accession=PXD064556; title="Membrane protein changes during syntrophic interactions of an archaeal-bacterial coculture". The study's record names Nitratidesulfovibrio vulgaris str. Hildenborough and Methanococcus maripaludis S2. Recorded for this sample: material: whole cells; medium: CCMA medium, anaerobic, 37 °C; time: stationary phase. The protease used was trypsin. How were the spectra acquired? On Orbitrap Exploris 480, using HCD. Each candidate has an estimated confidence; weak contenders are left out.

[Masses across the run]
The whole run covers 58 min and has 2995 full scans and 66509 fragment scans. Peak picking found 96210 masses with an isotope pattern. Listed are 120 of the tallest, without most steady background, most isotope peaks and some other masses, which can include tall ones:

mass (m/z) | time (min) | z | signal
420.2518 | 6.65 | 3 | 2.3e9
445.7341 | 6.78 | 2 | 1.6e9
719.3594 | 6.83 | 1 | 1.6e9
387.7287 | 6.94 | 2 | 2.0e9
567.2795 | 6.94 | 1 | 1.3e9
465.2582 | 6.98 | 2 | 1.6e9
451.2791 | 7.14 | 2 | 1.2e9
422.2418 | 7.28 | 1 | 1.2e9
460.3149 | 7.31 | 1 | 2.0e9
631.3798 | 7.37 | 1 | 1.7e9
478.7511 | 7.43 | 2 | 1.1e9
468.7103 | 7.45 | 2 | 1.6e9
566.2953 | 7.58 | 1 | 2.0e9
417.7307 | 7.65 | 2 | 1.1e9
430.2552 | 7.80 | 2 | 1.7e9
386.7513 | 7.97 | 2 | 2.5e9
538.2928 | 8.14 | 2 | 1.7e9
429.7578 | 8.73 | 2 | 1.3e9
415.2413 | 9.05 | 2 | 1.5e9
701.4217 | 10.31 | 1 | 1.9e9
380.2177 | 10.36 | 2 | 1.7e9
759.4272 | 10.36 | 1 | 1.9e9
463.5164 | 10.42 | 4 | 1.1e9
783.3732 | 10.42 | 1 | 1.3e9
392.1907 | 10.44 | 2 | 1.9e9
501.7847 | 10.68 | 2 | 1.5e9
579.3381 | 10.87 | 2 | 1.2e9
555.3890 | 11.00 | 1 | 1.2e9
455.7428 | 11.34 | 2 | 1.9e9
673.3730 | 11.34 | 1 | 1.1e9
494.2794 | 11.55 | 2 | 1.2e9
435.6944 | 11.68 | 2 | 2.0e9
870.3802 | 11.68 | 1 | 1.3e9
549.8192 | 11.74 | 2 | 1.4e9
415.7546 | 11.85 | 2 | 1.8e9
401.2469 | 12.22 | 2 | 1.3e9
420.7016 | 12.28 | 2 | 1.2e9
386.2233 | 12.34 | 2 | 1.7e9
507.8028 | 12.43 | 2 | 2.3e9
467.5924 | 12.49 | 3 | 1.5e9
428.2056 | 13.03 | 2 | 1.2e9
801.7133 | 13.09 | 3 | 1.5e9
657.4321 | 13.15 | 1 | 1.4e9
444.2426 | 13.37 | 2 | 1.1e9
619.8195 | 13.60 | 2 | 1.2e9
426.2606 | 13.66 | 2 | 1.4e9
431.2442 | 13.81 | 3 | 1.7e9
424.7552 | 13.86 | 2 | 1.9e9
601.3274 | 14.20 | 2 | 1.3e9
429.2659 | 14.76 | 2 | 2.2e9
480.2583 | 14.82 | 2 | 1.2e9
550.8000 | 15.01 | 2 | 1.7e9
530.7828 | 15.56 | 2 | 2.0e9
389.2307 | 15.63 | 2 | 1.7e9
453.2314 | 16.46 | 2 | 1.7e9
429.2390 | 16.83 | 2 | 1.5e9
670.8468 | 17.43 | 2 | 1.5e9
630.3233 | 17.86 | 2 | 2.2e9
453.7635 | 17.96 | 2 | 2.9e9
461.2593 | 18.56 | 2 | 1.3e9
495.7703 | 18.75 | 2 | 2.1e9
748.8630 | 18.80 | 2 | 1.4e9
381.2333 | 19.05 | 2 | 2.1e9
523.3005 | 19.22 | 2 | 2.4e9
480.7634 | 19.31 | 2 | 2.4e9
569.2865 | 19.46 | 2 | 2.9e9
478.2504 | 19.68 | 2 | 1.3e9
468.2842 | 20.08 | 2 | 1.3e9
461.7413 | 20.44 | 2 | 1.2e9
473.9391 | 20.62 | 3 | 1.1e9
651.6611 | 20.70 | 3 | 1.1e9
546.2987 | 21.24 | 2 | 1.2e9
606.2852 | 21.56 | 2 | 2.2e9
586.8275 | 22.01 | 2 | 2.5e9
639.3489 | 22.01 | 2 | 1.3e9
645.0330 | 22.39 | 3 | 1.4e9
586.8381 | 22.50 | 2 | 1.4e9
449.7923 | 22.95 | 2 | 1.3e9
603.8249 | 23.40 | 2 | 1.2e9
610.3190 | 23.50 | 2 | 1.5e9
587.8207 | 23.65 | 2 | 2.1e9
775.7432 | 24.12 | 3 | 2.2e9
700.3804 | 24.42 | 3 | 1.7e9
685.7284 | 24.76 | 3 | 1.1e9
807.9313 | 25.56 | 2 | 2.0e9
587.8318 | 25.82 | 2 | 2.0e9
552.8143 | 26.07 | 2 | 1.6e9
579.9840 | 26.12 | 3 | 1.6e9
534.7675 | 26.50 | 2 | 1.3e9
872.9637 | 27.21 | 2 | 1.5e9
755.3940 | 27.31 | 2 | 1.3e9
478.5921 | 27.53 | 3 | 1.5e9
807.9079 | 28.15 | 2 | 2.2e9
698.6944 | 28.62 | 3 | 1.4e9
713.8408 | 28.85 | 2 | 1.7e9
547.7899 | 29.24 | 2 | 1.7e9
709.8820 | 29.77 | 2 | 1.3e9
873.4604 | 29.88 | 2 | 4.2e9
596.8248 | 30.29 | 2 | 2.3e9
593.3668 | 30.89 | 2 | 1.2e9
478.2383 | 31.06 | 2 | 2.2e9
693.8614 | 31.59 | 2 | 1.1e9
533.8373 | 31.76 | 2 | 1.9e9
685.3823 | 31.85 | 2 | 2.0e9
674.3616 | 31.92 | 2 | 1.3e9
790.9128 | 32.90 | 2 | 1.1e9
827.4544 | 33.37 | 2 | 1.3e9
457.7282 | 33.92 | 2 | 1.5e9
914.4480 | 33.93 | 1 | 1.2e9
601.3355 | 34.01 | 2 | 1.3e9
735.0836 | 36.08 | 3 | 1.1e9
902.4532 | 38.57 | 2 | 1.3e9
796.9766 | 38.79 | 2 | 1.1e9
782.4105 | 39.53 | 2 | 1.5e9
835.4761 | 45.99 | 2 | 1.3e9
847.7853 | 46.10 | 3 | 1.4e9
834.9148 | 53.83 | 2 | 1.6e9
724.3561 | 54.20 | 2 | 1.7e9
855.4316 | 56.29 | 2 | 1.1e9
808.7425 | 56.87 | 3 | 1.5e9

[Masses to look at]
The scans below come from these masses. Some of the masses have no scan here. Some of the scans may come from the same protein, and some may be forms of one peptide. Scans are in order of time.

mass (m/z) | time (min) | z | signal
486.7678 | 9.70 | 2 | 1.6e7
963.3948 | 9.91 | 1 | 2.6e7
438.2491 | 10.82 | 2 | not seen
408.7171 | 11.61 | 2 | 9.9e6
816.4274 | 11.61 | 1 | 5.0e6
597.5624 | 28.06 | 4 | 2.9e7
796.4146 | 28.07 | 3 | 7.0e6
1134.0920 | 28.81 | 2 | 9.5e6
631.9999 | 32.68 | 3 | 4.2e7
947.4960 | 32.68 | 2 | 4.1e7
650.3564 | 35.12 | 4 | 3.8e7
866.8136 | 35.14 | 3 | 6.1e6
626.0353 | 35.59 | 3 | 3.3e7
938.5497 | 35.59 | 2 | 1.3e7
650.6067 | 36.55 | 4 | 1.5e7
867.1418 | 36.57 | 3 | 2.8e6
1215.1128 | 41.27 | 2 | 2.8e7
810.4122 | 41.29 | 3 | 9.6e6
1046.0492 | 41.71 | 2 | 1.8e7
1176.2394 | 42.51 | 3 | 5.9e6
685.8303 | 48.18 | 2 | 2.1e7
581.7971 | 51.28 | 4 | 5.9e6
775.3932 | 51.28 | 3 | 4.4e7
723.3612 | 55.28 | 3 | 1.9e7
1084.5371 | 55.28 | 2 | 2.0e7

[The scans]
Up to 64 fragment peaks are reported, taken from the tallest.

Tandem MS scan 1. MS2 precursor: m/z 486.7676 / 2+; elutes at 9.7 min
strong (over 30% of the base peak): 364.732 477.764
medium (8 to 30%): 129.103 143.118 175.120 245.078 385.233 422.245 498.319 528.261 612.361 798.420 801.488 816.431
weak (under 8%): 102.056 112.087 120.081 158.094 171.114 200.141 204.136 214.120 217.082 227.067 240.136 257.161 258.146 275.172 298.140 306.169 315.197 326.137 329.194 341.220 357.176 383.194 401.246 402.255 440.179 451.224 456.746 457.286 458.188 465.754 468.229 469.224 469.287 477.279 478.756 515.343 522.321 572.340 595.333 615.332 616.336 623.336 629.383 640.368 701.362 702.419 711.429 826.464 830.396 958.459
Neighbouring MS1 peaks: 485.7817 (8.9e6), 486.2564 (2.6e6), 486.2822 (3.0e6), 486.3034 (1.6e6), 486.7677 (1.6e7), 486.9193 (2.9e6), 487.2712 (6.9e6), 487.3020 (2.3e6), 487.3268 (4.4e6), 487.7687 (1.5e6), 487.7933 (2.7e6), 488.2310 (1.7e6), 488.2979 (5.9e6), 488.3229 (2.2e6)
Annotated peaks: 102.056 is a1+; 112.087 is imm(R-NH3); 158.094 is y1-NH3+; 175.120 is y1+; 214.120 is VN internal; 217.082 is a2+; 227.067 is b2-H2O+; 245.078 is b2+; 315.197 is y5++; 326.137 is b3-H2O+; 364.732 is y6++; 385.233 is y3-NH3+; 402.255 is y3+; 422.245 is y7++; 440.179 is b4-H2O+; 458.188 is b4+; 477.764 is precursor-H2O++; 498.319 is y4-NH3+; 515.343 is y4+; 612.361 is y5-NH3+; 629.383 is y5+; 711.429 is y6-NH3+; 798.420 is b7+; 826.464 is y7-NH3+
Proposed sequence: EDVNLARR
Reliability: 99%

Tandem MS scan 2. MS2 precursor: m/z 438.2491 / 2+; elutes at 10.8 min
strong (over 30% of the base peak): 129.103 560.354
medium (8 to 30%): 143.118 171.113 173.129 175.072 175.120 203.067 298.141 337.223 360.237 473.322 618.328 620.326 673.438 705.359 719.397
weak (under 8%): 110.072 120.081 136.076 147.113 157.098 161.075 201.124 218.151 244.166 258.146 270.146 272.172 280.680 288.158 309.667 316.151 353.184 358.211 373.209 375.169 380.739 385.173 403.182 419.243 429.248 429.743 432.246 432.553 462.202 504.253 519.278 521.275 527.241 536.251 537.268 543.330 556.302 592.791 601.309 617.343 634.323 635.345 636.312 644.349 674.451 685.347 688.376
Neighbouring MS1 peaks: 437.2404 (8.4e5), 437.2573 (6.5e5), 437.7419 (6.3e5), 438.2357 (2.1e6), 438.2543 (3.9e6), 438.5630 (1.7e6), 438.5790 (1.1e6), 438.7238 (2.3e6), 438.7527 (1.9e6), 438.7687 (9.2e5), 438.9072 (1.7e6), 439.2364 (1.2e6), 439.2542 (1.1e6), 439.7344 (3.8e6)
Annotated peaks: 129.103 is a2+; 147.113 is y1+; 157.098 is b2+; 201.124 is y2-NH3+; 218.151 is y2+; 316.151 is y3-NH3+; 432.246 is y4+; 519.278 is y5+; 620.326 is y6+; 719.397 is y7+
Proposed sequence: GVVTSVDAK
Reliability: 99%

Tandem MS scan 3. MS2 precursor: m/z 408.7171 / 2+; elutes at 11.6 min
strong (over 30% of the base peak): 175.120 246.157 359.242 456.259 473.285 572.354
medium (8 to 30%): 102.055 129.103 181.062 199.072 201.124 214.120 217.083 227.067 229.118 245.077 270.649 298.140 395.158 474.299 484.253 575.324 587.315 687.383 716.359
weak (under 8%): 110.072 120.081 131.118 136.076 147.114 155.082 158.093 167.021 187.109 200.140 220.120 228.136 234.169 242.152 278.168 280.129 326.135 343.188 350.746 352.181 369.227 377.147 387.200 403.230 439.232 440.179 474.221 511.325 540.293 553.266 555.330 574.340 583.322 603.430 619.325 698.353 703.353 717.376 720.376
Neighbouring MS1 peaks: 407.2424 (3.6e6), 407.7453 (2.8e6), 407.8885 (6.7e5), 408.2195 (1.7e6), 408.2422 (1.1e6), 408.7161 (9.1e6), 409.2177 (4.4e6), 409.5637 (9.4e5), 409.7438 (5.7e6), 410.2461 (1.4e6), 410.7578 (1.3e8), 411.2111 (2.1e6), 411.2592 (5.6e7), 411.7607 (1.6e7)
Against scan 1, the neutral mass is about 156.10 Da lighter. Recurring here: that scan's b2+ and y1+. Moved by the same mass: that scan's y3+ to 246.157 (y2+ here), y4+ to 359.242 (y3+ here), y5+ to 473.285 (y4+ here).
Annotated peaks: 102.055 is a1+; 158.093 is y1-NH3+; 175.120 is y1+; 200.140 is NL-CO internal; 214.120 is VN internal; 217.083 is a2+; 227.067 is b2-H2O+; 228.136 is NL internal; 245.077 is b2+; 246.157 is y2+; 278.168 is y5-NH3++; 326.135 is b3-H2O+; 359.242 is y3+; 440.179 is b4-H2O+; 456.259 is y4-NH3+; 473.285 is y4+; 553.266 is b5-H2O+; 555.330 is y5-NH3+; 572.354 is y5+; 687.383 is y6+
Proposed sequence: EDVNLAR
Reliability: 99%

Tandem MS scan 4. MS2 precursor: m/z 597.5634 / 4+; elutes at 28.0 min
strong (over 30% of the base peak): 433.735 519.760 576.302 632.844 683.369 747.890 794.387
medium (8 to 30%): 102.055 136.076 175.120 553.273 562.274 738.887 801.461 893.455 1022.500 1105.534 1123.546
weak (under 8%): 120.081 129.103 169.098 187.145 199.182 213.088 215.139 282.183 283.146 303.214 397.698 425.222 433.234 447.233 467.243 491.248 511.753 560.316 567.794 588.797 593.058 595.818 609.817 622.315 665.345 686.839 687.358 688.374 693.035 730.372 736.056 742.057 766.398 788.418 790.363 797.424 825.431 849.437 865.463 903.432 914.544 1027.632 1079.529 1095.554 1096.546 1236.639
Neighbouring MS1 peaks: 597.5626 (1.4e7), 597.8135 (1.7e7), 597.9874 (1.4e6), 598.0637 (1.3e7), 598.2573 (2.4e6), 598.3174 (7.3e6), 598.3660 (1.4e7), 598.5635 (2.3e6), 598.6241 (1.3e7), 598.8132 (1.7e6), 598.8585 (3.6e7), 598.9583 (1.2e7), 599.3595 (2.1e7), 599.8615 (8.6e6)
Annotated peaks: 102.055 is imm(E); 120.081 is imm(F); 136.076 is imm(Y); 175.120 is y1+; 187.145 is TL-CO internal; 213.088 is DP internal; 215.139 is TL internal; 283.146 is a2+; 397.698 is b6++; 425.222 is y7-NH3++; 433.735 is y7++; 447.233 is b7++; 467.243 is b3+; 491.248 is y8++; 511.753 is b8++; 519.760 is y9++; 553.273 is b9-H2O++; 562.274 is b9++; 567.794 is y10-NH3++; 576.302 is y10++; 593.058 is precursor-H2O++++; 609.817 is b10-H2O++; 632.844 is y11++; 665.345 is b5+; 683.369 is y12++; 693.035 is y18+++; 738.887 is y13-H2O++; 742.057 is y19+++; 747.890 is y13++; 788.418 is y14-H2O++; 794.387 is b6+; 797.424 is y14++; 849.437 is y7-NH3+; 865.463 is a7+; 893.455 is b7+; 1022.500 is b8+; 1095.554 is a9+; 1105.534 is b9-H2O+; 1123.546 is b9+; 1236.639 is b10+
Proposed sequence: YFRPTEVETLLGDPTRAHER
Reliability: 99%
Likely co-fragmented peptide: APLILQVSAGAR, charge 2, m/z 598.36; its peaks: 169.098 is b2+; 282.183 is b3+; 560.316 is y6+; 688.374 is y7+; 801.461 is y8+; 914.544 is y9+; 1027.632 is y10+

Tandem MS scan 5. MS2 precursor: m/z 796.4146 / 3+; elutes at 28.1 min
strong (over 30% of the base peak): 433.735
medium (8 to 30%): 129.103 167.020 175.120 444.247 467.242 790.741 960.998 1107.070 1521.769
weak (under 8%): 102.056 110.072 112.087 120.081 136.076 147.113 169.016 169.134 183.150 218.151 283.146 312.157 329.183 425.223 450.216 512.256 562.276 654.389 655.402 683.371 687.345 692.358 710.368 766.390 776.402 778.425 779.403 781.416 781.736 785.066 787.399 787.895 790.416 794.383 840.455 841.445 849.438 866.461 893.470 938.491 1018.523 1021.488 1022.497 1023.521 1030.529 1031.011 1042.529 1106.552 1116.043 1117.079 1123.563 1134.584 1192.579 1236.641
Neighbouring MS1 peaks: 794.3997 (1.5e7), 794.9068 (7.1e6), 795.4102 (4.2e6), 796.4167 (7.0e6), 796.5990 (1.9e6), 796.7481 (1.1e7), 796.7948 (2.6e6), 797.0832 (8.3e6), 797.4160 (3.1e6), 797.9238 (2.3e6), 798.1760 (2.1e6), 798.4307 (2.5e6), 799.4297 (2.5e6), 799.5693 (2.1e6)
The same neutral mass as scan 4, at another charge and at about the same time. Shared peaks include scan 4's b6+, b8+, b9+, b9++, b10+, y1+, y7++ and y12++.
Annotated peaks: 102.056 is imm(E); 110.072 is imm(H); 112.087 is imm(R-NH3); 120.081 is imm(F); 136.076 is imm(Y); 175.120 is y1+; 283.146 is a2+; 425.223 is y7-NH3++; 433.735 is y7++; 450.216 is b3-NH3+; 467.242 is b3+; 512.256 is y4+; 562.276 is b9++; 683.371 is y12++; 766.390 is a6+; 790.416 is precursor-H2O+++; 790.741 is precursor-NH3+++; 794.383 is b6+; 849.438 is y7-NH3+; 866.461 is y7+; 938.491 is b16++; 960.998 is y17++; 1021.488 is y9-NH3+; 1022.497 is b8+; 1030.529 is y18-NH3++; 1042.529 is b18++; 1107.070 is b19++; 1123.563 is b9+; 1134.584 is y10-NH3+; 1236.641 is b10+; 1521.769 is b13+
Proposed sequence: YFRPTEVETLLGDPTRAHER
Reliability: 90%

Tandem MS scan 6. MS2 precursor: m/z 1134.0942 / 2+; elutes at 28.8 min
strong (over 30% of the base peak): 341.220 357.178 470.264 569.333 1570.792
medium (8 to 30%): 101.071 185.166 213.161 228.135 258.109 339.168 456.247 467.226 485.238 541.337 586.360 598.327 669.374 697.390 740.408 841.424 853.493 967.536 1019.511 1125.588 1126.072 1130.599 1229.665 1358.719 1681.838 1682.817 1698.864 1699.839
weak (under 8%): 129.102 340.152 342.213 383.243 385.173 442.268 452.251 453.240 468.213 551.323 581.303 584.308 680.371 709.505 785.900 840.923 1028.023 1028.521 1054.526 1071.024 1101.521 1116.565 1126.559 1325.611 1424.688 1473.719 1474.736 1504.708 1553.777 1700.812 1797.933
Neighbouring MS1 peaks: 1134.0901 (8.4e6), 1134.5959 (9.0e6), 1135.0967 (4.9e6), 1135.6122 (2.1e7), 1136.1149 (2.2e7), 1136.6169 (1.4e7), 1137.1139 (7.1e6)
Annotated peaks: 101.071 is imm(Q); 129.102 is y1-H2O+; 185.166 is a2+; 213.161 is b2+; 228.135 is VQ internal; 258.109 is QE internal; 339.168 is VQE-H2O internal; 341.220 is b3+; 357.178 is VQE internal; 383.243 is y3+; 442.268 is a4+; 452.251 is b4-H2O+; 453.240 is b4-NH3+; 456.247 is VQEV internal; 470.264 is b4+; 485.238 is QEVQ internal; 541.337 is a5+; 551.323 is b5-H2O+; 569.333 is b5+; 581.303 is y5-NH3+; 598.327 is y5+; 669.374 is y6+; 680.371 is b6-NH3+; 697.390 is b6+; 740.408 is y7+; 785.900 is y14++; 840.923 is y15-H2O++; 841.424 is y15-NH3++; 853.493 is y8+; 967.536 is y9+; 1019.511 is y18-NH3++; 1028.023 is y18++; 1028.521 is y18++ M+1; 1125.588 is precursor-NH3++; 1130.599 is y10+; 1229.665 is y11+; 1358.719 is y12+; 1553.777 is y14-NH3+; 1570.792 is y14+; 1681.838 is y15-NH3+; 1698.864 is y15+; 1797.933 is b16+
Proposed sequence: IVQEVQPDEVYNLAAQSHVK
Reliability: 99%

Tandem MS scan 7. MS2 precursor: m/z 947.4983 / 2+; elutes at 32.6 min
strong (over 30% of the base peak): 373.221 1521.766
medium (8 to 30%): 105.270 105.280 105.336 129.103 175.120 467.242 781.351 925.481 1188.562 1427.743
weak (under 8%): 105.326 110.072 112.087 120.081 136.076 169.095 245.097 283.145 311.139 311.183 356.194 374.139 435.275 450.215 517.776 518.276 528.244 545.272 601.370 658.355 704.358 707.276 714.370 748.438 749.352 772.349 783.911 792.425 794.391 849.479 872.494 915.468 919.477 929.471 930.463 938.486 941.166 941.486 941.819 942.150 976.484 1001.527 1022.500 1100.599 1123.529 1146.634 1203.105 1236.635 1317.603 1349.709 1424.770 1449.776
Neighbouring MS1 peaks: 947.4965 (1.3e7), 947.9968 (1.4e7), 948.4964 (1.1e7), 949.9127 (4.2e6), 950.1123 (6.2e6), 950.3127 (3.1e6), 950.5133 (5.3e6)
Compared with scan 5, this peptide measures about 493.24 Da lighter. The peaks in common include that scan's b3+, b6+, b8+, b10+, b13+ and y1+. Shifted by that mass, divided by the ion's charge: that scan's y7+ to 373.221 (y3+ here), y17++ to 714.370 (y13++ here).
Annotated peaks: 112.087 is imm(R-NH3); 120.081 is imm(F); 136.076 is imm(Y); 175.120 is y1+; 283.145 is a2+; 311.139 is b2+; 356.194 is y3-NH3+; 373.221 is y3+; 450.215 is b3-NH3+; 467.242 is b3+; 528.244 is y5-NH3+; 545.272 is y5+; 658.355 is y6+; 714.370 is y13++; 783.911 is y14-NH3++; 792.425 is y14++; 794.391 is b6+; 872.494 is y8+; 938.486 is precursor-H2O++; 1001.527 is y9+; 1022.500 is b8+; 1100.599 is y10+; 1236.635 is b10+; 1349.709 is b11+; 1427.743 is y13+; 1521.766 is b13+
Proposed sequence: YFRPTEVETLLGDPTR
Reliability: 99%

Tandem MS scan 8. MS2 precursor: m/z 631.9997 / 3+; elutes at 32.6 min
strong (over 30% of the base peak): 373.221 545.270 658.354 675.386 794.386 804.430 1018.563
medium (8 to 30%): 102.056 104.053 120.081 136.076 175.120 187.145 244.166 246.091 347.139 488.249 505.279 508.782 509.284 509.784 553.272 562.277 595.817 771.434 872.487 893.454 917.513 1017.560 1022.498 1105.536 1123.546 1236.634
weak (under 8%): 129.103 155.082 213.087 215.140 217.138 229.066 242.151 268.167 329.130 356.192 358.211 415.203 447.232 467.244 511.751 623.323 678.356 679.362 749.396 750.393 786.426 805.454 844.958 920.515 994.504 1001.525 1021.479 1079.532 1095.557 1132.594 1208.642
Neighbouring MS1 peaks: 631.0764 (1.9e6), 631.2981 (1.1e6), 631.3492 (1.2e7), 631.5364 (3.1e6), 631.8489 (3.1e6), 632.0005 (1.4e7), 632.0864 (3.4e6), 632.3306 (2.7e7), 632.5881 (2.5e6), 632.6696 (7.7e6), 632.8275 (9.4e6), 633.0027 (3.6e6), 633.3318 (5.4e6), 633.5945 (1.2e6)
The same neutral mass as scan 7, at another charge and at about the same time. The peaks in common include scan 7's b8+, b10+, y1+, y3+, y5+, y6+, y8+ and y9+.
Annotated peaks: 102.056 is imm(E); 120.081 is imm(F); 136.076 is imm(Y); 175.120 is y1+; 187.145 is TL-CO internal; 213.087 is DP internal; 215.140 is TL internal; 356.192 is y3-NH3+; 373.221 is y3+; 447.232 is b7++; 467.244 is b3+; 488.249 is y4+; 511.751 is b8++; 545.270 is y5+; 553.272 is b9-H2O++; 562.277 is b9++; 658.354 is y6+; 771.434 is y7+; 794.386 is b6+; 872.487 is y8+; 893.454 is b7+; 994.504 is a8+; 1001.525 is y9+; 1022.498 is b8+; 1095.557 is a9+; 1105.536 is b9-H2O+; 1123.546 is b9+; 1208.642 is a10+; 1236.634 is b10+
Proposed sequence: YFRPTEVETLLGDPTR
Reliability: 99%

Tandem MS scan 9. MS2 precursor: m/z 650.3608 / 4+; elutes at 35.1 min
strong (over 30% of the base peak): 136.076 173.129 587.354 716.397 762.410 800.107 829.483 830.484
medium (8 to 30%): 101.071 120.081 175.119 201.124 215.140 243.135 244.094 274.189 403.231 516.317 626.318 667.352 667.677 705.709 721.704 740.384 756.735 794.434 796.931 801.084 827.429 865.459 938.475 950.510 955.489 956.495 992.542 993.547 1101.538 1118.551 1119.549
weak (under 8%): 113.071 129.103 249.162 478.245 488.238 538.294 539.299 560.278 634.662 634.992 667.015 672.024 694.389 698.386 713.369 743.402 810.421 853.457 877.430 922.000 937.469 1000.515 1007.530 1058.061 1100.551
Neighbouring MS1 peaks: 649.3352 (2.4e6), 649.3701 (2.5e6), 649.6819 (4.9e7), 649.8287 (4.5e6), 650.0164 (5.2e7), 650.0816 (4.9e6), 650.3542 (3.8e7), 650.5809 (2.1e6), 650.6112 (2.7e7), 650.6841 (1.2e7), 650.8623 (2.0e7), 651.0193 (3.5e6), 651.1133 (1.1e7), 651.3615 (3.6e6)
Annotated peaks: 173.129 is a2+; 175.119 is y1+; 201.124 is b2+; 626.318 is y5+; 672.024 is y18+++; 705.709 is y19+++; 740.384 is y13++; 743.402 is y20+++; 762.410 is y21+++; 796.931 is y14++; 800.107 is y22+++; 865.459 is y15++; 922.000 is y16++; 950.510 is y17++; 1007.530 is y18++; 1058.061 is y19++
Proposed sequence: TVLGLTNGLHLGNLNALRDWGHAR
Reliability: 99%
Likely co-fragmented peptide: ELNKAGVDQYIEALEVR, charge 3, m/z 649.68; its peaks: 243.135 is b2+; 274.189 is y2+; 403.231 is y3+; 516.317 is y4+; 587.354 is y5+; 716.397 is y6+; 827.429 is b8+; 829.483 is y7+; 955.489 is b9+; 992.542 is y8+; 1118.551 is b10+

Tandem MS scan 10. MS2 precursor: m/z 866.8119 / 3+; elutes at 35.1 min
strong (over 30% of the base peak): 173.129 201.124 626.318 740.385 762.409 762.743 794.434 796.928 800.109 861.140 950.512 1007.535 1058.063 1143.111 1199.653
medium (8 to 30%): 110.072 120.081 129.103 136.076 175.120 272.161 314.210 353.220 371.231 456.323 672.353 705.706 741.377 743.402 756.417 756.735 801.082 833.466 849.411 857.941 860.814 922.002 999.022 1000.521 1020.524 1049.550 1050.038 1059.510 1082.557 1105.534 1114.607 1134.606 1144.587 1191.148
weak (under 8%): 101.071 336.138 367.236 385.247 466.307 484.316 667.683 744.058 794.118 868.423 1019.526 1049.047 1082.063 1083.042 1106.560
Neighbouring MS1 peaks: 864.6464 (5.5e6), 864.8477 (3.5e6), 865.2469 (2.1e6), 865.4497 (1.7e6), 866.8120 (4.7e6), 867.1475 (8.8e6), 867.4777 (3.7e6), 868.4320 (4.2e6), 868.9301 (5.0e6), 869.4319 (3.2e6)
Same neutral mass as scan 9, at another charge and at about the same time. Shared peaks include scan 9's y13++, y14++, y16++, y17++, y18++, y19++, y21+++ and y22+++.
Annotated peaks: 110.072 is imm(H); 173.129 is a2+; 175.120 is y1+; 201.124 is b2+; 272.161 is GLT internal; 314.210 is b3+; 353.220 is b4-H2O+; 371.231 is b4+; 385.247 is LGLT internal; 456.323 is a5+; 466.307 is b5-H2O+; 484.316 is b5+; 626.318 is y5+; 740.385 is y13++; 762.409 is y21+++; 762.743 is y21+++ M+1; 796.928 is y14++; 800.109 is y22+++; 860.814 is precursor-H2O+++; 861.140 is precursor-NH3+++; 922.002 is y16++; 950.512 is y17++; 999.022 is y18-NH3++; 1007.535 is y18++; 1049.047 is y19-H2O++; 1049.550 is y19-NH3++; 1058.063 is y19++; 1114.607 is y20++; 1134.606 is y21-NH3++; 1143.111 is y21++; 1191.148 is y22-NH3++; 1199.653 is y22++
Proposed sequence: TVLGLTNGLHLGNLNALRDWGHAR
Reliability: 90%

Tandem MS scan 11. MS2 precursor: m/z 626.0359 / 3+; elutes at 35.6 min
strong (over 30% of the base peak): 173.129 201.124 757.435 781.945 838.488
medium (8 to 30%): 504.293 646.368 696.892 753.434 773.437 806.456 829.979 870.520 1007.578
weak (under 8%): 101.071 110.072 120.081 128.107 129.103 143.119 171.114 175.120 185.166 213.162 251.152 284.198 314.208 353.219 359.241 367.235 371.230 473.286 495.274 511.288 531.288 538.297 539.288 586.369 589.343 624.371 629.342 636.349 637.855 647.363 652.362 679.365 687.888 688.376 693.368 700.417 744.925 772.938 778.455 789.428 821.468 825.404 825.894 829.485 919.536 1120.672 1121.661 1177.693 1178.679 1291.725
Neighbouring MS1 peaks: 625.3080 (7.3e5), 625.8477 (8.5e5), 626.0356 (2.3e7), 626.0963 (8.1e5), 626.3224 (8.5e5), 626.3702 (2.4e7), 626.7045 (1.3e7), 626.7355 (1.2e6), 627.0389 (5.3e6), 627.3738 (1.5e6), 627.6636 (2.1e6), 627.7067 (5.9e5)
Compared with scan 10, this peptide measures about 722.33 Da lighter. Shared peaks include that scan's b2+, b3+, b4+ and y1+. Shifted by that mass, divided by the ion's charge: scan 10's y17++ to 589.343 (y11++ here), y18++ to 646.368 (y12++ here), y19++ to 696.892 (y13++ here), y20++ to 753.434 (y14++ here), y21++ to 781.945 (y15++ here).
Annotated peaks: 110.072 is imm(H); 143.119 is LG-CO internal; 171.114 is LG internal; 173.129 is a2+; 175.120 is y1+; 185.166 is VL-CO internal; 201.124 is b2+; 213.162 is VL internal; 251.152 is LH internal; 284.198 is LGL internal; 314.208 is b3+; 353.219 is b4-H2O+; 359.241 is y3+; 371.230 is b4+; 473.286 is y4+; 495.274 is b10-NH3++; 504.293 is y9++; 586.369 is y5+; 589.343 is y11++; 637.855 is y12-NH3++; 646.368 is y12++; 687.888 is y13-H2O++; 688.376 is y13-NH3++; 696.892 is y13++; 700.417 is y6+; 744.925 is y14-NH3++; 753.434 is y14++; 757.435 is y7+; 772.938 is y15-H2O++; 773.437 is y15-NH3++; 781.945 is y15++; 829.485 is y16-H2O++; 829.979 is y16-NH3++; 838.488 is y16++; 870.520 is y8+; 1007.578 is y9+; 1120.672 is y10+; 1177.693 is y11+; 1291.725 is y12+
Proposed sequence: TVLGLTNGLHLGNLNALR
Reliability: 99%

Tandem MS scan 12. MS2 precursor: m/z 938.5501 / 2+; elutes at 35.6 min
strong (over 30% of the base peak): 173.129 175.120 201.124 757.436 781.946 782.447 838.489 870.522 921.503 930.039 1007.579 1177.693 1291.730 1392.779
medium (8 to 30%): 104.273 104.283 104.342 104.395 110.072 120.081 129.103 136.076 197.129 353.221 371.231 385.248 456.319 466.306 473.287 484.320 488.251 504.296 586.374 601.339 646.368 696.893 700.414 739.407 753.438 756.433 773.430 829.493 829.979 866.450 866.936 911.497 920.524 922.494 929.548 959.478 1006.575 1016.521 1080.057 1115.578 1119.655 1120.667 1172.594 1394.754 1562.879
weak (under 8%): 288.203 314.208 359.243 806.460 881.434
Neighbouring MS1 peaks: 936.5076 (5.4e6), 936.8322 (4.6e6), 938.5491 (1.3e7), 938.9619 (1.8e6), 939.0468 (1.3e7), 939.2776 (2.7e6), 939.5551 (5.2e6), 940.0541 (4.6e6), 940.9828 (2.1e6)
The same neutral mass as scan 11, in a different charge state and at about the same time. Recurring here: scan 11's y10+, y11+, y12+, y12++, y13++, y14++, y15++ and y16++.
Annotated peaks: 110.072 is imm(H); 173.129 is a2+; 175.120 is y1+; 201.124 is b2+; 288.203 is y2+; 314.208 is b3+; 353.221 is b4-H2O+; 359.243 is y3+; 371.231 is b4+; 385.248 is LGLT internal; 456.319 is a5+; 466.306 is b5-H2O+; 473.287 is y4+; 484.320 is b5+; 504.296 is y9++; 586.374 is y5+; 646.368 is y12++; 696.893 is y13++; 700.414 is y6+; 739.407 is b8-NH3+; 753.438 is y14++; 756.433 is b8+; 757.436 is y7+; 773.430 is y15-NH3++; 781.946 is y15++; 782.447 is y15++ M+1; 829.493 is y16-H2O++; 829.979 is y16-NH3++; 838.489 is y16++; 870.522 is y8+; 929.548 is precursor-H2O++; 930.039 is precursor-NH3++; 1006.575 is b10+; 1007.579 is y9+; 1119.655 is b11+; 1120.667 is y10+; 1177.693 is y11+; 1291.730 is y12+; 1392.779 is y13+; 1562.879 is y15+
Proposed sequence: TVLGLTNGLHLGNLNALR
Reliability: 99%

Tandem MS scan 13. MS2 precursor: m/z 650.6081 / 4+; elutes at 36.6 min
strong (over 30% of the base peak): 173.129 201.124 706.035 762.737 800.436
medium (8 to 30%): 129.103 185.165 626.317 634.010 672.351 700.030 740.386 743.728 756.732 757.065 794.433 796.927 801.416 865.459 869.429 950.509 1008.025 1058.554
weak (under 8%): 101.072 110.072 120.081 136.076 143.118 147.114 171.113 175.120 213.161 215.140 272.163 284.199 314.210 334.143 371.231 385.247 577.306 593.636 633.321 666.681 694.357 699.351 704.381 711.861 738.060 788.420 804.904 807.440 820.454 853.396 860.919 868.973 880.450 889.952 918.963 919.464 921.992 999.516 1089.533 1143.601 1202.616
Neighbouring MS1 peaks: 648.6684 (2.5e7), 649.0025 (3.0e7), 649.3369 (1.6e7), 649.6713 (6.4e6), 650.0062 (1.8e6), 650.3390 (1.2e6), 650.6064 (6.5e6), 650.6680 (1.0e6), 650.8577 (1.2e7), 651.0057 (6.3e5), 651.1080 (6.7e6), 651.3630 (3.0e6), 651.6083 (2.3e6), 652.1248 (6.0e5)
Against scan 9, the neutral mass is about 0.99 Da heavier. Shared peaks include that scan's b2+, y1+, y5+, y13++, y14++, y15++, y16++ and y17++. Shifted by that mass, divided by the ion's charge: that scan's y18++ to 1008.025, y18+++ to 672.351, y19++ to 1058.554, y19+++ to 706.035, y20+++ to 743.728.
Annotated peaks: 110.072 is imm(H); 143.118 is LG-CO internal; 171.113 is LG internal; 173.129 is a2+; 175.120 is y1+; 185.165 is VL-CO internal; 201.124 is b2+; 213.161 is VL internal; 215.140 is LT internal; 272.163 is GLT internal; 284.199 is LGL internal; 314.210 is b3+; 371.231 is b4+; 385.247 is LGLT internal; 577.306 is y15+++; 626.317 is y5+; 634.010 is y17+++; 672.351 is y18+++; 706.035 is y19+++; 740.386 is y13++; 743.728 is y20+++; 762.737 is y21+++; 788.420 is y14-NH3++; 796.927 is y14++; 800.436 is y22+++; 865.459 is y15++; 921.992 is y16++; 950.509 is y17++; 999.516 is y18-NH3++; 1008.025 is y18++; 1058.554 is y19++; 1143.601 is y21++
Proposed sequence: TVLGLTN[Deamidated]GLHLGNLNALRDWGHAR
Reliability: 98%

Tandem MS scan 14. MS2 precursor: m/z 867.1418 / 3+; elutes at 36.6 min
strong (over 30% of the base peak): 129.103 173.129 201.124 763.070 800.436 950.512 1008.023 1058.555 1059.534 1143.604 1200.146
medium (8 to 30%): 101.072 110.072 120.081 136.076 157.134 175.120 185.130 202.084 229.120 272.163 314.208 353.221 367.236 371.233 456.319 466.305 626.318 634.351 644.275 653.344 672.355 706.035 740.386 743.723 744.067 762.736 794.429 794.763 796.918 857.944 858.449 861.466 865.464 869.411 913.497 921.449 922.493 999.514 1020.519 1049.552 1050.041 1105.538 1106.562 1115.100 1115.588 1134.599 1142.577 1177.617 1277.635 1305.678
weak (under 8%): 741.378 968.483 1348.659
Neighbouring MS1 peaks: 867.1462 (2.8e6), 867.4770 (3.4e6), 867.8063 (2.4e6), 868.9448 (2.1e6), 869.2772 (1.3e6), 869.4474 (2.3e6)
Same neutral mass as scan 13, at another charge and at about the same time. Shared peaks include scan 13's y14++, y15++, y17++, y18++, y19++, y21++, y21+++ and y22+++.
Annotated peaks: 110.072 is imm(H); 157.134 is AL-CO internal; 173.129 is a2+; 175.120 is y1+; 185.130 is AL internal; 201.124 is b2+; 272.163 is GLT internal; 314.208 is b3+; 353.221 is b4-H2O+; 371.233 is b4+; 466.305 is b5-H2O+; 626.318 is y5+; 740.386 is y13++; 762.736 is y21+++; 763.070 is y21+++ M+1; 796.918 is y14++; 800.436 is y22+++; 861.466 is precursor-NH3+++; 865.464 is y15++; 913.497 is y16-NH3++; 950.512 is y17++; 999.514 is y18-NH3++; 1008.023 is y18++; 1049.552 is y19-H2O++; 1050.041 is y19-NH3++; 1058.555 is y19++; 1106.562 is y20-NH3++; 1115.100 is y20++; 1134.599 is y21-H2O++; 1143.604 is y21++; 1177.617 is b22++; 1200.146 is y22++
Proposed sequence: TVLGLTN[Deamidated]GLHLGNLNALRDWGHAR
Reliability: 98%

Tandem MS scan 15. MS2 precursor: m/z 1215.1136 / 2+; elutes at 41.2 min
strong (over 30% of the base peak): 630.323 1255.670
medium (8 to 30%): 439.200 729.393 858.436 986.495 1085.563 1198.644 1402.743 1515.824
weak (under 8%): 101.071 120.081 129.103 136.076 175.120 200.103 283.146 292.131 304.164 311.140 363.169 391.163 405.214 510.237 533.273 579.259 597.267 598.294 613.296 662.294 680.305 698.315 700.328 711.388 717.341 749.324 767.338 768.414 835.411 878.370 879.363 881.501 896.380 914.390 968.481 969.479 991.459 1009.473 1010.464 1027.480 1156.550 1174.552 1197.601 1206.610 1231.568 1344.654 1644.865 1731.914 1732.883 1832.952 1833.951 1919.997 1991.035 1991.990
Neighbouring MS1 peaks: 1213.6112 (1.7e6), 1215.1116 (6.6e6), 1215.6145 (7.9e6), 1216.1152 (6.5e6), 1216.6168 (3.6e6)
Annotated peaks: 101.071 is imm(Q); 120.081 is imm(F); 136.076 is imm(Y); 175.120 is y1+; 200.103 is QA internal; 283.146 is a2+; 292.131 is YQ internal; 304.164 is y2+; 311.140 is b2+; 363.169 is YQA internal; 405.214 is y3+; 439.200 is b3+; 510.237 is b4+; 533.273 is y4+; 579.259 is b5-H2O+; 597.267 is b5+; 613.296 is y5-NH3+; 630.323 is y5+; 680.305 is b6-H2O+; 698.315 is b6+; 711.388 is y6-H2O+; 729.393 is y6+; 767.338 is b7-H2O+; 858.436 is y7+; 896.380 is b8-H2O+; 914.390 is b8+; 968.481 is y8-H2O+; 969.479 is y8-NH3+; 986.495 is y8+; 1009.473 is b9-H2O+; 1027.480 is b9+; 1085.563 is y9+; 1174.552 is b10+; 1198.644 is y10+; 1231.568 is b11+; 1255.670 is y11+; 1344.654 is b12+; 1402.743 is y12+; 1515.824 is y13+; 1644.865 is y14+; 1731.914 is y15+; 1832.952 is y16+; 1833.951 is y16+ M+1; 1919.997 is y17+; 1991.035 is y18+
Proposed sequence: FYQASTSELFGLVQEVPQTER
Reliability: 99%

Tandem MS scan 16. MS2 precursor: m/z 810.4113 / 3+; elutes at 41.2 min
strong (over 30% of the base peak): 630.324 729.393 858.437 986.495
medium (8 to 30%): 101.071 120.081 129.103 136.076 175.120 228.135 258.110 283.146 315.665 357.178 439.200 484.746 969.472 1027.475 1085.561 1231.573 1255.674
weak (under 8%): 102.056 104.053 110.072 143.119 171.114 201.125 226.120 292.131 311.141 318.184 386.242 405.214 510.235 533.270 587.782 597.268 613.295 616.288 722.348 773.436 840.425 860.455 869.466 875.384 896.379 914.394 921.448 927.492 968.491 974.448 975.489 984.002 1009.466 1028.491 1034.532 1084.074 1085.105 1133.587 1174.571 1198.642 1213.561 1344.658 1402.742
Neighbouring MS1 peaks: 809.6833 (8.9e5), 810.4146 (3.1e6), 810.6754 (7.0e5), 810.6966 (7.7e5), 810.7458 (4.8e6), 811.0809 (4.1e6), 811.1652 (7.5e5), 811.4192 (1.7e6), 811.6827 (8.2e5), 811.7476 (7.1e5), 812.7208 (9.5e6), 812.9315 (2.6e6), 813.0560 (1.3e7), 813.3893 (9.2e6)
Same neutral mass as scan 15, at another charge and at about the same time. Recurring here: scan 15's y5+, y6+, y7+, y8+, y9+, y10+, y11+ and y12+.
Annotated peaks: 101.071 is imm(Q); 102.056 is imm(E); 120.081 is imm(F); 136.076 is imm(Y); 143.119 is GL-CO internal; 171.114 is GL internal; 175.120 is y1+; 226.120 is PQ internal; 228.135 is VQ internal; 258.110 is QE internal; 283.146 is a2+; 292.131 is YQ internal; 311.141 is b2+; 315.665 is y5++; 318.184 is LFG internal; 357.178 is VQE internal; 405.214 is y3+; 439.200 is b3+; 484.746 is y8-H2O++; 510.235 is b4+; 533.270 is y4+; 597.268 is b5+; 613.295 is y5-NH3+; 630.324 is y5+; 729.393 is y6+; 840.425 is y7-H2O+; 858.437 is y7+; 896.379 is b8-H2O+; 914.394 is b8+; 968.491 is y8-H2O+; 969.472 is y8-NH3+; 986.495 is y8+; 1009.466 is b9-H2O+; 1027.475 is b9+; 1085.561 is y9+; 1198.642 is y10+; 1213.561 is b11-H2O+; 1231.573 is b11+; 1255.674 is y11+; 1344.658 is b12+; 1402.742 is y12+
Proposed sequence: FYQASTSELFGLVQEVPQTER
Reliability: 99%

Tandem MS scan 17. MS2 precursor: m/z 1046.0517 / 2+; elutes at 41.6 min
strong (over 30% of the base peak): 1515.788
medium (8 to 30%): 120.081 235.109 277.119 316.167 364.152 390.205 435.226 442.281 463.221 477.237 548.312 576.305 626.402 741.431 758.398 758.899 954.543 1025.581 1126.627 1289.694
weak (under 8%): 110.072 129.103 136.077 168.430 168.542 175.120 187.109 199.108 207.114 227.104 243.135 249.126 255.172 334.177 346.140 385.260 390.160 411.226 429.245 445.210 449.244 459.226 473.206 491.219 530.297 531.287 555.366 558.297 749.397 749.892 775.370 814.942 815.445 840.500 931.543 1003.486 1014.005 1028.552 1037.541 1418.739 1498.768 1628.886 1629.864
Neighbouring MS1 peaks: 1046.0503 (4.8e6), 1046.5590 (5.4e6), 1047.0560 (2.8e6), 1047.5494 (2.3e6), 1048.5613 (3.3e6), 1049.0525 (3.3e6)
Annotated peaks: 120.081 is imm(F); 136.077 is imm(Y); 175.120 is y1+; 187.109 is b2+; 199.108 is PE-CO internal; 207.114 is SF-CO internal; 227.104 is PE internal; 235.109 is SF internal; 243.135 is EL internal; 249.126 is FE-CO internal; 277.119 is FE internal; 316.167 is b3-H2O+; 334.177 is b3+; 346.140 is SFE-H2O internal; 364.152 is SFE internal; 385.260 is y3+; 390.205 is FEL internal; 435.226 is a4+; 442.281 is y4+; 445.210 is b4-H2O+; 463.221 is b4+; 477.237 is SFEL internal; 491.219 is PEYT internal; 548.312 is a5+; 555.366 is y5+; 558.297 is b5-H2O+; 576.305 is b5+; 626.402 is y6+; 741.431 is y7+; 749.397 is y14-H2O++; 749.892 is y14-NH3++; 758.398 is y14++; 758.899 is y14++ M+1; 814.942 is y15++; 815.445 is y15++ M+1; 840.500 is y8+; 954.543 is y9+; 1025.581 is y10+; 1037.541 is precursor-NH3++; 1126.627 is y11+; 1289.694 is y12+; 1418.739 is y13+; 1498.768 is y14-NH3+; 1515.788 is y14+; 1628.886 is y15+
Proposed sequence: VSFELPEYTANVDALGPLR
Reliability: 99%

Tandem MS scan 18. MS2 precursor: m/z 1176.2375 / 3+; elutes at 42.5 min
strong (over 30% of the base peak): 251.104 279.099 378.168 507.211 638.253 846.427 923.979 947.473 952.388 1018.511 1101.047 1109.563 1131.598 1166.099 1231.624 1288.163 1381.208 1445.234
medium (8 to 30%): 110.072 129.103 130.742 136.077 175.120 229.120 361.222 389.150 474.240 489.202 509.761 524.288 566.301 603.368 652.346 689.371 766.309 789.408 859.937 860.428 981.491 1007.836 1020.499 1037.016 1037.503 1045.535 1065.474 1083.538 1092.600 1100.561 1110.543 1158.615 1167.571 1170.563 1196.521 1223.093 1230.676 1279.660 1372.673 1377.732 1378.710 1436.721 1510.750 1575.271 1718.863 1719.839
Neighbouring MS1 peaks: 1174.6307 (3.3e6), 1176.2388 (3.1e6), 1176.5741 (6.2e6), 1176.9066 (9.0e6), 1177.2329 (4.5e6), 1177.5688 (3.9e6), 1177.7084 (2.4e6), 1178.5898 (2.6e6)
Annotated peaks: 110.072 is imm(H); 136.077 is imm(Y); 175.120 is y1+; 229.120 is VE internal; 251.104 is a2+; 279.099 is b2+; 361.222 is y3+; 378.168 is b3+; 389.150 is EMQ internal; 474.240 is y8++; 489.202 is b4-H2O+; 507.211 is b4+; 509.761 is y9++; 524.288 is y4+; 566.301 is y10++; 638.253 is b5+; 652.346 is y5+; 689.371 is y12++; 766.309 is b6+; 789.408 is y6+; 846.427 is y7+; 859.937 is y15++; 923.979 is y16++; 947.473 is y8+; 952.388 is b7+; 981.491 is y17++; 1018.511 is y9+; 1037.016 is y18-NH3++; 1045.535 is y18++; 1065.474 is b8+; 1083.538 is y27+++; 1100.561 is y19-H2O++; 1101.047 is y19-NH3++; 1109.563 is y19++; 1131.598 is y10+; 1166.099 is y20++; 1170.563 is precursor-NH3+++; 1196.521 is b9+; 1223.093 is y21-NH3++; 1230.676 is y11+; 1231.624 is y21++; 1279.660 is y22-NH3++; 1288.163 is y22++; 1372.673 is y23-NH3++; 1377.732 is y12+; 1381.208 is y23++; 1436.721 is y24-NH3++; 1445.234 is y24++; 1510.750 is y25++; 1575.271 is y26++; 1718.863 is y15+
Proposed sequence: DYVEMQWLMLQQDKPEDFVIATGHQYSVR
Reliability: 99%

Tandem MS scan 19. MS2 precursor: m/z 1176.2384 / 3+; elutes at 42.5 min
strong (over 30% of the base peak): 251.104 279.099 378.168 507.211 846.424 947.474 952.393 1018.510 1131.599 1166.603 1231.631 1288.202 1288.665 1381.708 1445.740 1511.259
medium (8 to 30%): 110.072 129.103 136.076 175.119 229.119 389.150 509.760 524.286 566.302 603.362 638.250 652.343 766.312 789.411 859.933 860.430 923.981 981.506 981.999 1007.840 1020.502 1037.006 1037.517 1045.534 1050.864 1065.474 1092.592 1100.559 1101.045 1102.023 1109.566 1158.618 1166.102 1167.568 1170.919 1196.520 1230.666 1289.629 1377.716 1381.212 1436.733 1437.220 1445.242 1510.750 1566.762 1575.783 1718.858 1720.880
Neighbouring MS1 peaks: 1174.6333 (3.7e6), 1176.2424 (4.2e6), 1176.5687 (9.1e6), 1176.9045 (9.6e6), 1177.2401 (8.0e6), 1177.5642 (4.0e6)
Same precursor as scan 18 and at about the same time. Shared peaks include scan 18's y17++, y18++, y19++, y20++, y21++, y23++, y24++ and y25++.
Annotated peaks: 110.072 is imm(H); 136.076 is imm(Y); 175.119 is y1+; 229.119 is VE internal; 251.104 is a2+; 279.099 is b2+; 378.168 is b3+; 389.150 is EMQ internal; 507.211 is b4+; 509.760 is y9++; 524.286 is y4+; 566.302 is y10++; 638.250 is b5+; 652.343 is y5+; 766.312 is b6+; 789.411 is y6+; 846.424 is y7+; 859.933 is y15++; 860.430 is y15++ M+1; 923.981 is y16++; 947.474 is y8+; 952.393 is b7+; 981.506 is y17++; 1018.510 is y9+; 1037.006 is y18-NH3++; 1045.534 is y18++; 1065.474 is b8+; 1100.559 is y19-H2O++; 1101.045 is y19-NH3++; 1109.566 is y19++; 1131.599 is y10+; 1166.102 is y20++; 1166.603 is y20++ M+1; 1196.520 is b9+; 1230.666 is y11+; 1231.631 is y21++; 1381.212 is y23++; 1381.708 is y23++ M+1; 1436.733 is y24-NH3++; 1445.242 is y24++; 1510.750 is y25++; 1511.259 is y25++ M+1; 1566.762 is y26-NH3++; 1718.858 is y15+
Proposed sequence: DYVEMQWLMLQQDKPEDFVIATGHQYSVR
Reliability: 99%

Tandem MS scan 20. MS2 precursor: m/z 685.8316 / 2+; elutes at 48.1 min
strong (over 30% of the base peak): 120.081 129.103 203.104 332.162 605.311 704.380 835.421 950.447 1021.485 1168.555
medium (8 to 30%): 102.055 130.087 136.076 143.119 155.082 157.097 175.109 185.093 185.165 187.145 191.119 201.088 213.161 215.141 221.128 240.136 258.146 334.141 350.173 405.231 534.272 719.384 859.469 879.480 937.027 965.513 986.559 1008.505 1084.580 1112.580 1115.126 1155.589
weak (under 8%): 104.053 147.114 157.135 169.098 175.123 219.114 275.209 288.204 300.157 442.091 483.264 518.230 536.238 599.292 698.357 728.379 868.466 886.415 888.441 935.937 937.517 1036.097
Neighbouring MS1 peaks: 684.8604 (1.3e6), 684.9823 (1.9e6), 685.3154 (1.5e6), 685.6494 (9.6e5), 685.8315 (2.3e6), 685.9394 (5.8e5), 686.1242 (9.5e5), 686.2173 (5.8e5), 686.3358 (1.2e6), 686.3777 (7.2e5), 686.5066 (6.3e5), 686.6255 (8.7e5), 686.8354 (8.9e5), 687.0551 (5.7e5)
Annotated peaks: 102.055 is imm(E); 104.053 is imm(M); 120.081 is imm(F); 175.109 is a2+; 185.093 is b2-H2O+; 191.119 is FA-CO internal; 201.088 is AE internal; 203.104 is b2+; 219.114 is FA internal; 300.157 is VAE internal; 332.162 is b3-H2O+; 334.141 is FAD internal; 350.173 is b3+; 405.231 is y3+; 518.230 is b5-H2O+; 534.272 is y4+; 536.238 is b5+; 605.311 is y5+; 704.380 is y6+; 835.421 is y7+; 950.447 is y8+; 1021.485 is y9+; 1168.555 is y10+
Proposed sequence: TTFADMVAEMVR
Reliability: 99%

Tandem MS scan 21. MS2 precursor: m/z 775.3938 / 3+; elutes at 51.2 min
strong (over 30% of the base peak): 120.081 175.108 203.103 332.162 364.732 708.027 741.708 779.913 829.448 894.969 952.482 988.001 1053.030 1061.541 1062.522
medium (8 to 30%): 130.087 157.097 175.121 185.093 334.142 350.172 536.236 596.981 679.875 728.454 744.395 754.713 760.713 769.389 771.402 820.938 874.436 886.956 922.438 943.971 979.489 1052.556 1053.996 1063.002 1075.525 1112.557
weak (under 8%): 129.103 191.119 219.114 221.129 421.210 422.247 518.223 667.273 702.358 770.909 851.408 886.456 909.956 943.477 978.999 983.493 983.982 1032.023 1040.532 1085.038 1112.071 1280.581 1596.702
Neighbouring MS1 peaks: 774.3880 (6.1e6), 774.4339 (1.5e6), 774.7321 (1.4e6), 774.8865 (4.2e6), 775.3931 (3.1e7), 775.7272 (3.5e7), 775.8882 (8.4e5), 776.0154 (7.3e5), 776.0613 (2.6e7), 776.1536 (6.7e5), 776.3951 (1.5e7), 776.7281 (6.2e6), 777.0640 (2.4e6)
Against scan 20, the neutral mass is about 953.51 Da heavier. The peaks in common include that scan's b2+, b3+ and b5+.
Annotated peaks: 120.081 is imm(F); 175.108 is a2+; 175.121 is y1+; 185.093 is b2-H2O+; 191.119 is FA-CO internal; 203.103 is b2+; 219.114 is FA internal; 332.162 is b3-H2O+; 334.142 is FAD internal; 350.172 is b3+; 364.732 is y6++; 421.210 is b4+; 422.247 is y7++; 518.223 is b5-H2O+; 536.236 is b5+; 667.273 is b6+; 679.875 is y11++; 708.027 is y18+++; 728.454 is y6+; 741.708 is y19+++; 744.395 is y12++; 769.389 is precursor-H2O+++; 770.909 is y13-H2O++; 771.402 is y13-NH3++; 779.913 is y13++; 820.938 is y14-NH3++; 829.448 is y14++; 886.456 is y15-NH3++; 886.956 is y15-NH3++ M+1; 894.969 is y15++; 943.477 is y16-H2O++; 943.971 is y16-NH3++; 952.482 is y16++; 978.999 is y17-H2O++; 979.489 is y17-NH3++; 988.001 is y17++; 1053.030 is y18-NH3++; 1061.541 is y18++; 1075.525 is b19++; 1112.071 is y19++; 1596.702 is b14+
Proposed sequence: TTFADMVAEMVREDVNLARR
Reliability: 99%

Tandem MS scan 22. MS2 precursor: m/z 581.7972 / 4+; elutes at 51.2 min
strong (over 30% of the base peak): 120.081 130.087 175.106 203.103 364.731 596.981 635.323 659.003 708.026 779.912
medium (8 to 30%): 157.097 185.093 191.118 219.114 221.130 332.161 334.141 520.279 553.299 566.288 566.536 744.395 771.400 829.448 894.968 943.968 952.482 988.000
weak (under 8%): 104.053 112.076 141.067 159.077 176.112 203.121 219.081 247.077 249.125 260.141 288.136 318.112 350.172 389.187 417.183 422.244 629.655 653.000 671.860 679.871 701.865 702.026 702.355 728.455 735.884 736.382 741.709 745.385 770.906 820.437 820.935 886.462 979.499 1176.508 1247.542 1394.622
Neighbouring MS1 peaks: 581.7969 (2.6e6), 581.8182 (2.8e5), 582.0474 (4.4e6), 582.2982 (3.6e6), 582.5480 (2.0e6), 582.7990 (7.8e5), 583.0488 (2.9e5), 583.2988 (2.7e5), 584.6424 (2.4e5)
The same neutral mass as scan 21, in a different charge state and at about the same time. Recurring here: that scan's y12++, y13++, y14++, y15++, y16++, y17++, y18+++ and y19+++.
Annotated peaks: 104.053 is imm(M); 120.081 is imm(F); 175.106 is a2+; 176.112 is a2+ M+1; 185.093 is b2-H2O+; 191.118 is FA-CO internal; 203.103 is b2+; 219.081 is DM-CO internal; 219.114 is FA internal; 221.130 is TF-CO internal; 247.077 is DM internal; 249.125 is TF internal; 318.112 is ADM internal; 332.161 is b3-H2O+; 334.141 is FAD internal; 350.172 is b3+; 364.731 is y6++; 417.183 is ADMV internal; 422.244 is y7++; 520.279 is y13+++; 553.299 is y14+++; 596.981 is y15+++; 635.323 is y16+++; 659.003 is y17+++; 679.871 is y11++; 708.026 is y18+++; 728.455 is y6+; 735.884 is y12-NH3++; 736.382 is y12-NH3++ M+1; 741.709 is y19+++; 744.395 is y12++; 770.906 is y13-H2O++; 771.400 is y13-NH3++; 779.912 is y13++; 820.437 is y14-H2O++; 820.935 is y14-NH3++; 829.448 is y14++; 886.462 is y15-NH3++; 894.968 is y15++; 943.968 is y16-NH3++; 952.482 is y16++; 988.000 is y17++
Proposed sequence: TTFADMVAEMVREDVNLARR
Reliability: 99%

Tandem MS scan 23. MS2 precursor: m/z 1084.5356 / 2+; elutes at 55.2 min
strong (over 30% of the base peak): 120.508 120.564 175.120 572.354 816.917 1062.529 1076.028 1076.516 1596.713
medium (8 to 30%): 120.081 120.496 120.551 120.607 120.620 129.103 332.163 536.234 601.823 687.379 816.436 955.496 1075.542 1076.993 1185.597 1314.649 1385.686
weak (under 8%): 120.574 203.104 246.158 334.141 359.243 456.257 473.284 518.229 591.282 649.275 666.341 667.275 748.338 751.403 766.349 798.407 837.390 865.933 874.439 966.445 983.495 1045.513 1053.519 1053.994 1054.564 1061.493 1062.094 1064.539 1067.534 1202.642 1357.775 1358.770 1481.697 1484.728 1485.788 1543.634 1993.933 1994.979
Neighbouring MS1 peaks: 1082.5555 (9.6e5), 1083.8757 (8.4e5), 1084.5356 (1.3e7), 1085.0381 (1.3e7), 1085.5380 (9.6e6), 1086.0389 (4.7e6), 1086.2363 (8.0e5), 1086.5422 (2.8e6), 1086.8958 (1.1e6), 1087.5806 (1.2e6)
Relative to scan 21, this peptide measures about 156.10 Da lighter. Shared peaks include that scan's b2+, b5+, b6+, b14+ and y1+. Shifted by that mass, divided by the ion's charge: scan 21's y6+ to 572.354 (y5+ here), y11++ to 601.823 (y10++ here), y12++ to 666.341 (y11++ here), y14++ to 751.403 (y13++ here), y15++ to 816.917 (y14++ here).
Annotated peaks: 120.081 is imm(F); 175.120 is y1+; 203.104 is b2+; 246.158 is y2+; 332.163 is b3-H2O+; 334.141 is FAD internal; 359.243 is y3+; 456.257 is y4-NH3+; 473.284 is y4+; 518.229 is b5-H2O+; 536.234 is b5+; 572.354 is y5+; 601.823 is y10++; 649.275 is b6-H2O+; 666.341 is y11++; 667.275 is b6+; 687.379 is y6+; 748.338 is b7-H2O+; 751.403 is y13++; 766.349 is b7+; 798.407 is y7-H2O+; 816.436 is y7+; 816.917 is y14++; 837.390 is b8+; 865.933 is y15-NH3++; 874.439 is y15++; 955.496 is y8-NH3+; 966.445 is b9+; 983.495 is y17++; 1054.564 is y9-NH3+; 1075.542 is precursor-H2O++; 1076.028 is precursor-NH3++; 1185.597 is y10-NH3+; 1202.642 is y10+; 1314.649 is y11-NH3+; 1385.686 is y12-NH3+; 1481.697 is b13+; 1484.728 is y13-NH3+; 1596.713 is b14+; 1993.933 is b18+
Proposed sequence: TTFADMVAEMVREDVNLAR
Reliability: 99%

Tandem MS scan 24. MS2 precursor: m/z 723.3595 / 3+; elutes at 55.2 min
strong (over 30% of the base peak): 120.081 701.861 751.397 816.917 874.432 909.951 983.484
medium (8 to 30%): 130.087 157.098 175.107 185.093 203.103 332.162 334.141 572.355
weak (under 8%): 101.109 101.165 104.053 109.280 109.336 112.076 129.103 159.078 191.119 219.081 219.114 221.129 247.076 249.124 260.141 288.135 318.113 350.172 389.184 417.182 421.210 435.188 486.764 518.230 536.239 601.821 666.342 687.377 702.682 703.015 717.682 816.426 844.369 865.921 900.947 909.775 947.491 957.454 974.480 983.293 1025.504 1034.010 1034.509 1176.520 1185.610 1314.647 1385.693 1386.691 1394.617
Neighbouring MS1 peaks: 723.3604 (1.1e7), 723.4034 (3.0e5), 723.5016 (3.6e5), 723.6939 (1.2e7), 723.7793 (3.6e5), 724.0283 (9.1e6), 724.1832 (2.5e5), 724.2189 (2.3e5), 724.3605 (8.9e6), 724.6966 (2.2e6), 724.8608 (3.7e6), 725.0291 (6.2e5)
Same neutral mass as scan 23, in a different charge state and at about the same time. Shared peaks include that scan's y6+, y7+, y10++, y11++, y13++, y14++, y15++ and y17++.
Annotated peaks: 104.053 is imm(M); 120.081 is imm(F); 175.107 is a2+; 185.093 is b2-H2O+; 191.119 is FA-CO internal; 203.103 is b2+; 219.081 is DM-CO internal; 219.114 is FA internal; 221.129 is TF-CO internal; 247.076 is DM internal; 249.124 is TF internal; 318.113 is ADM internal; 332.162 is b3-H2O+; 334.141 is FAD internal; 350.172 is b3+; 417.182 is ADMV internal; 421.210 is b4+; 435.188 is TFAD internal; 486.764 is y8++; 518.230 is b5-H2O+; 536.239 is b5+; 572.355 is y5+; 601.821 is y10++; 666.342 is y11++; 687.377 is y6+; 701.861 is y12++; 717.682 is precursor-NH3+++; 751.397 is y13++; 816.426 is y7+; 816.917 is y14++; 865.921 is y15-NH3++; 874.432 is y15++; 900.947 is y16-H2O++; 909.951 is y16++; 974.480 is y17-H2O++; 983.484 is y17++; 1025.504 is y18-NH3++; 1034.010 is y18++; 1034.509 is y18++ M+1; 1185.610 is y10-NH3+; 1314.647 is y11-NH3+; 1385.693 is y12-NH3+; 1386.691 is y12-NH3+ M+1
Proposed sequence: TTFADMVAEMVREDVNLAR
Reliability: 99%

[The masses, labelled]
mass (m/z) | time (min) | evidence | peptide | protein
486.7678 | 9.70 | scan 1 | EDVNLARR | gmd
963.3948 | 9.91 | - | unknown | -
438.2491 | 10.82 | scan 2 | GVVTSVDAK | gmd
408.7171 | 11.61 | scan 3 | EDVNLAR | gmd
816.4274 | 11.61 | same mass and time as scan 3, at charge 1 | EDVNLAR | gmd
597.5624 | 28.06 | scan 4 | YFRPTEVETLLGDPTRAHER | gmd
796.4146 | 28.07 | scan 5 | YFRPTEVETLLGDPTRAHER | gmd
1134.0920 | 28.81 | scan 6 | IVQEVQPDEVYNLAAQSHVK | gmd
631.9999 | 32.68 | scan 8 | YFRPTEVETLLGDPTR | gmd
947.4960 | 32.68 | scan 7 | YFRPTEVETLLGDPTR | gmd
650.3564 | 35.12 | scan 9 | TVLGLTNGLHLGNLNALRDWGHAR | gmd
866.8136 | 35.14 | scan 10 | TVLGLTNGLHLGNLNALRDWGHAR | gmd
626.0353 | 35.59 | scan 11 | TVLGLTNGLHLGNLNALR | gmd
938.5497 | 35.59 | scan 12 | TVLGLTNGLHLGNLNALR | gmd
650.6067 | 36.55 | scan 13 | TVLGLTN[Deamidated]GLHLGNLNALRDWGHAR | gmd
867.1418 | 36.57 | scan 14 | TVLGLTN[Deamidated]GLHLGNLNALRDWGHAR | gmd
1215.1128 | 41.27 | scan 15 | FYQASTSELFGLVQEVPQTER | gmd
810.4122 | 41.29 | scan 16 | FYQASTSELFGLVQEVPQTER | gmd
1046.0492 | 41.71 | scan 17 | VSFELPEYTANVDALGPLR | gmd
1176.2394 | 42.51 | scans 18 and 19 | DYVEMQWLMLQQDKPEDFVIATGHQYSVR | gmd
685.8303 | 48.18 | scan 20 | TTFADMVAEMVR | gmd
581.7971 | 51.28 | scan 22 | TTFADMVAEMVREDVNLARR | gmd
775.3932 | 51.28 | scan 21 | TTFADMVAEMVREDVNLARR | gmd
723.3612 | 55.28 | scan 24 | TTFADMVAEMVREDVNLAR | gmd
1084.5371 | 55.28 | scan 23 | TTFADMVAEMVREDVNLAR | gmd

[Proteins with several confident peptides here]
- Scans 1, 2, 3, 4, 5, 6, 7, 8, 9, 10, 11, 12, 13, 14, 15, 16, 17, 18, 19, 20, 21, 22, 23 and 24: 14 peptides of GDP-mannose 4,6-dehydratase (gmd, Q72EX0, Nitratidesulfovibrio vulgaris). These scans cover residues 73-111, 127-147, 207-259, 284-292, 320-339 and 346-365 of its 381 residues.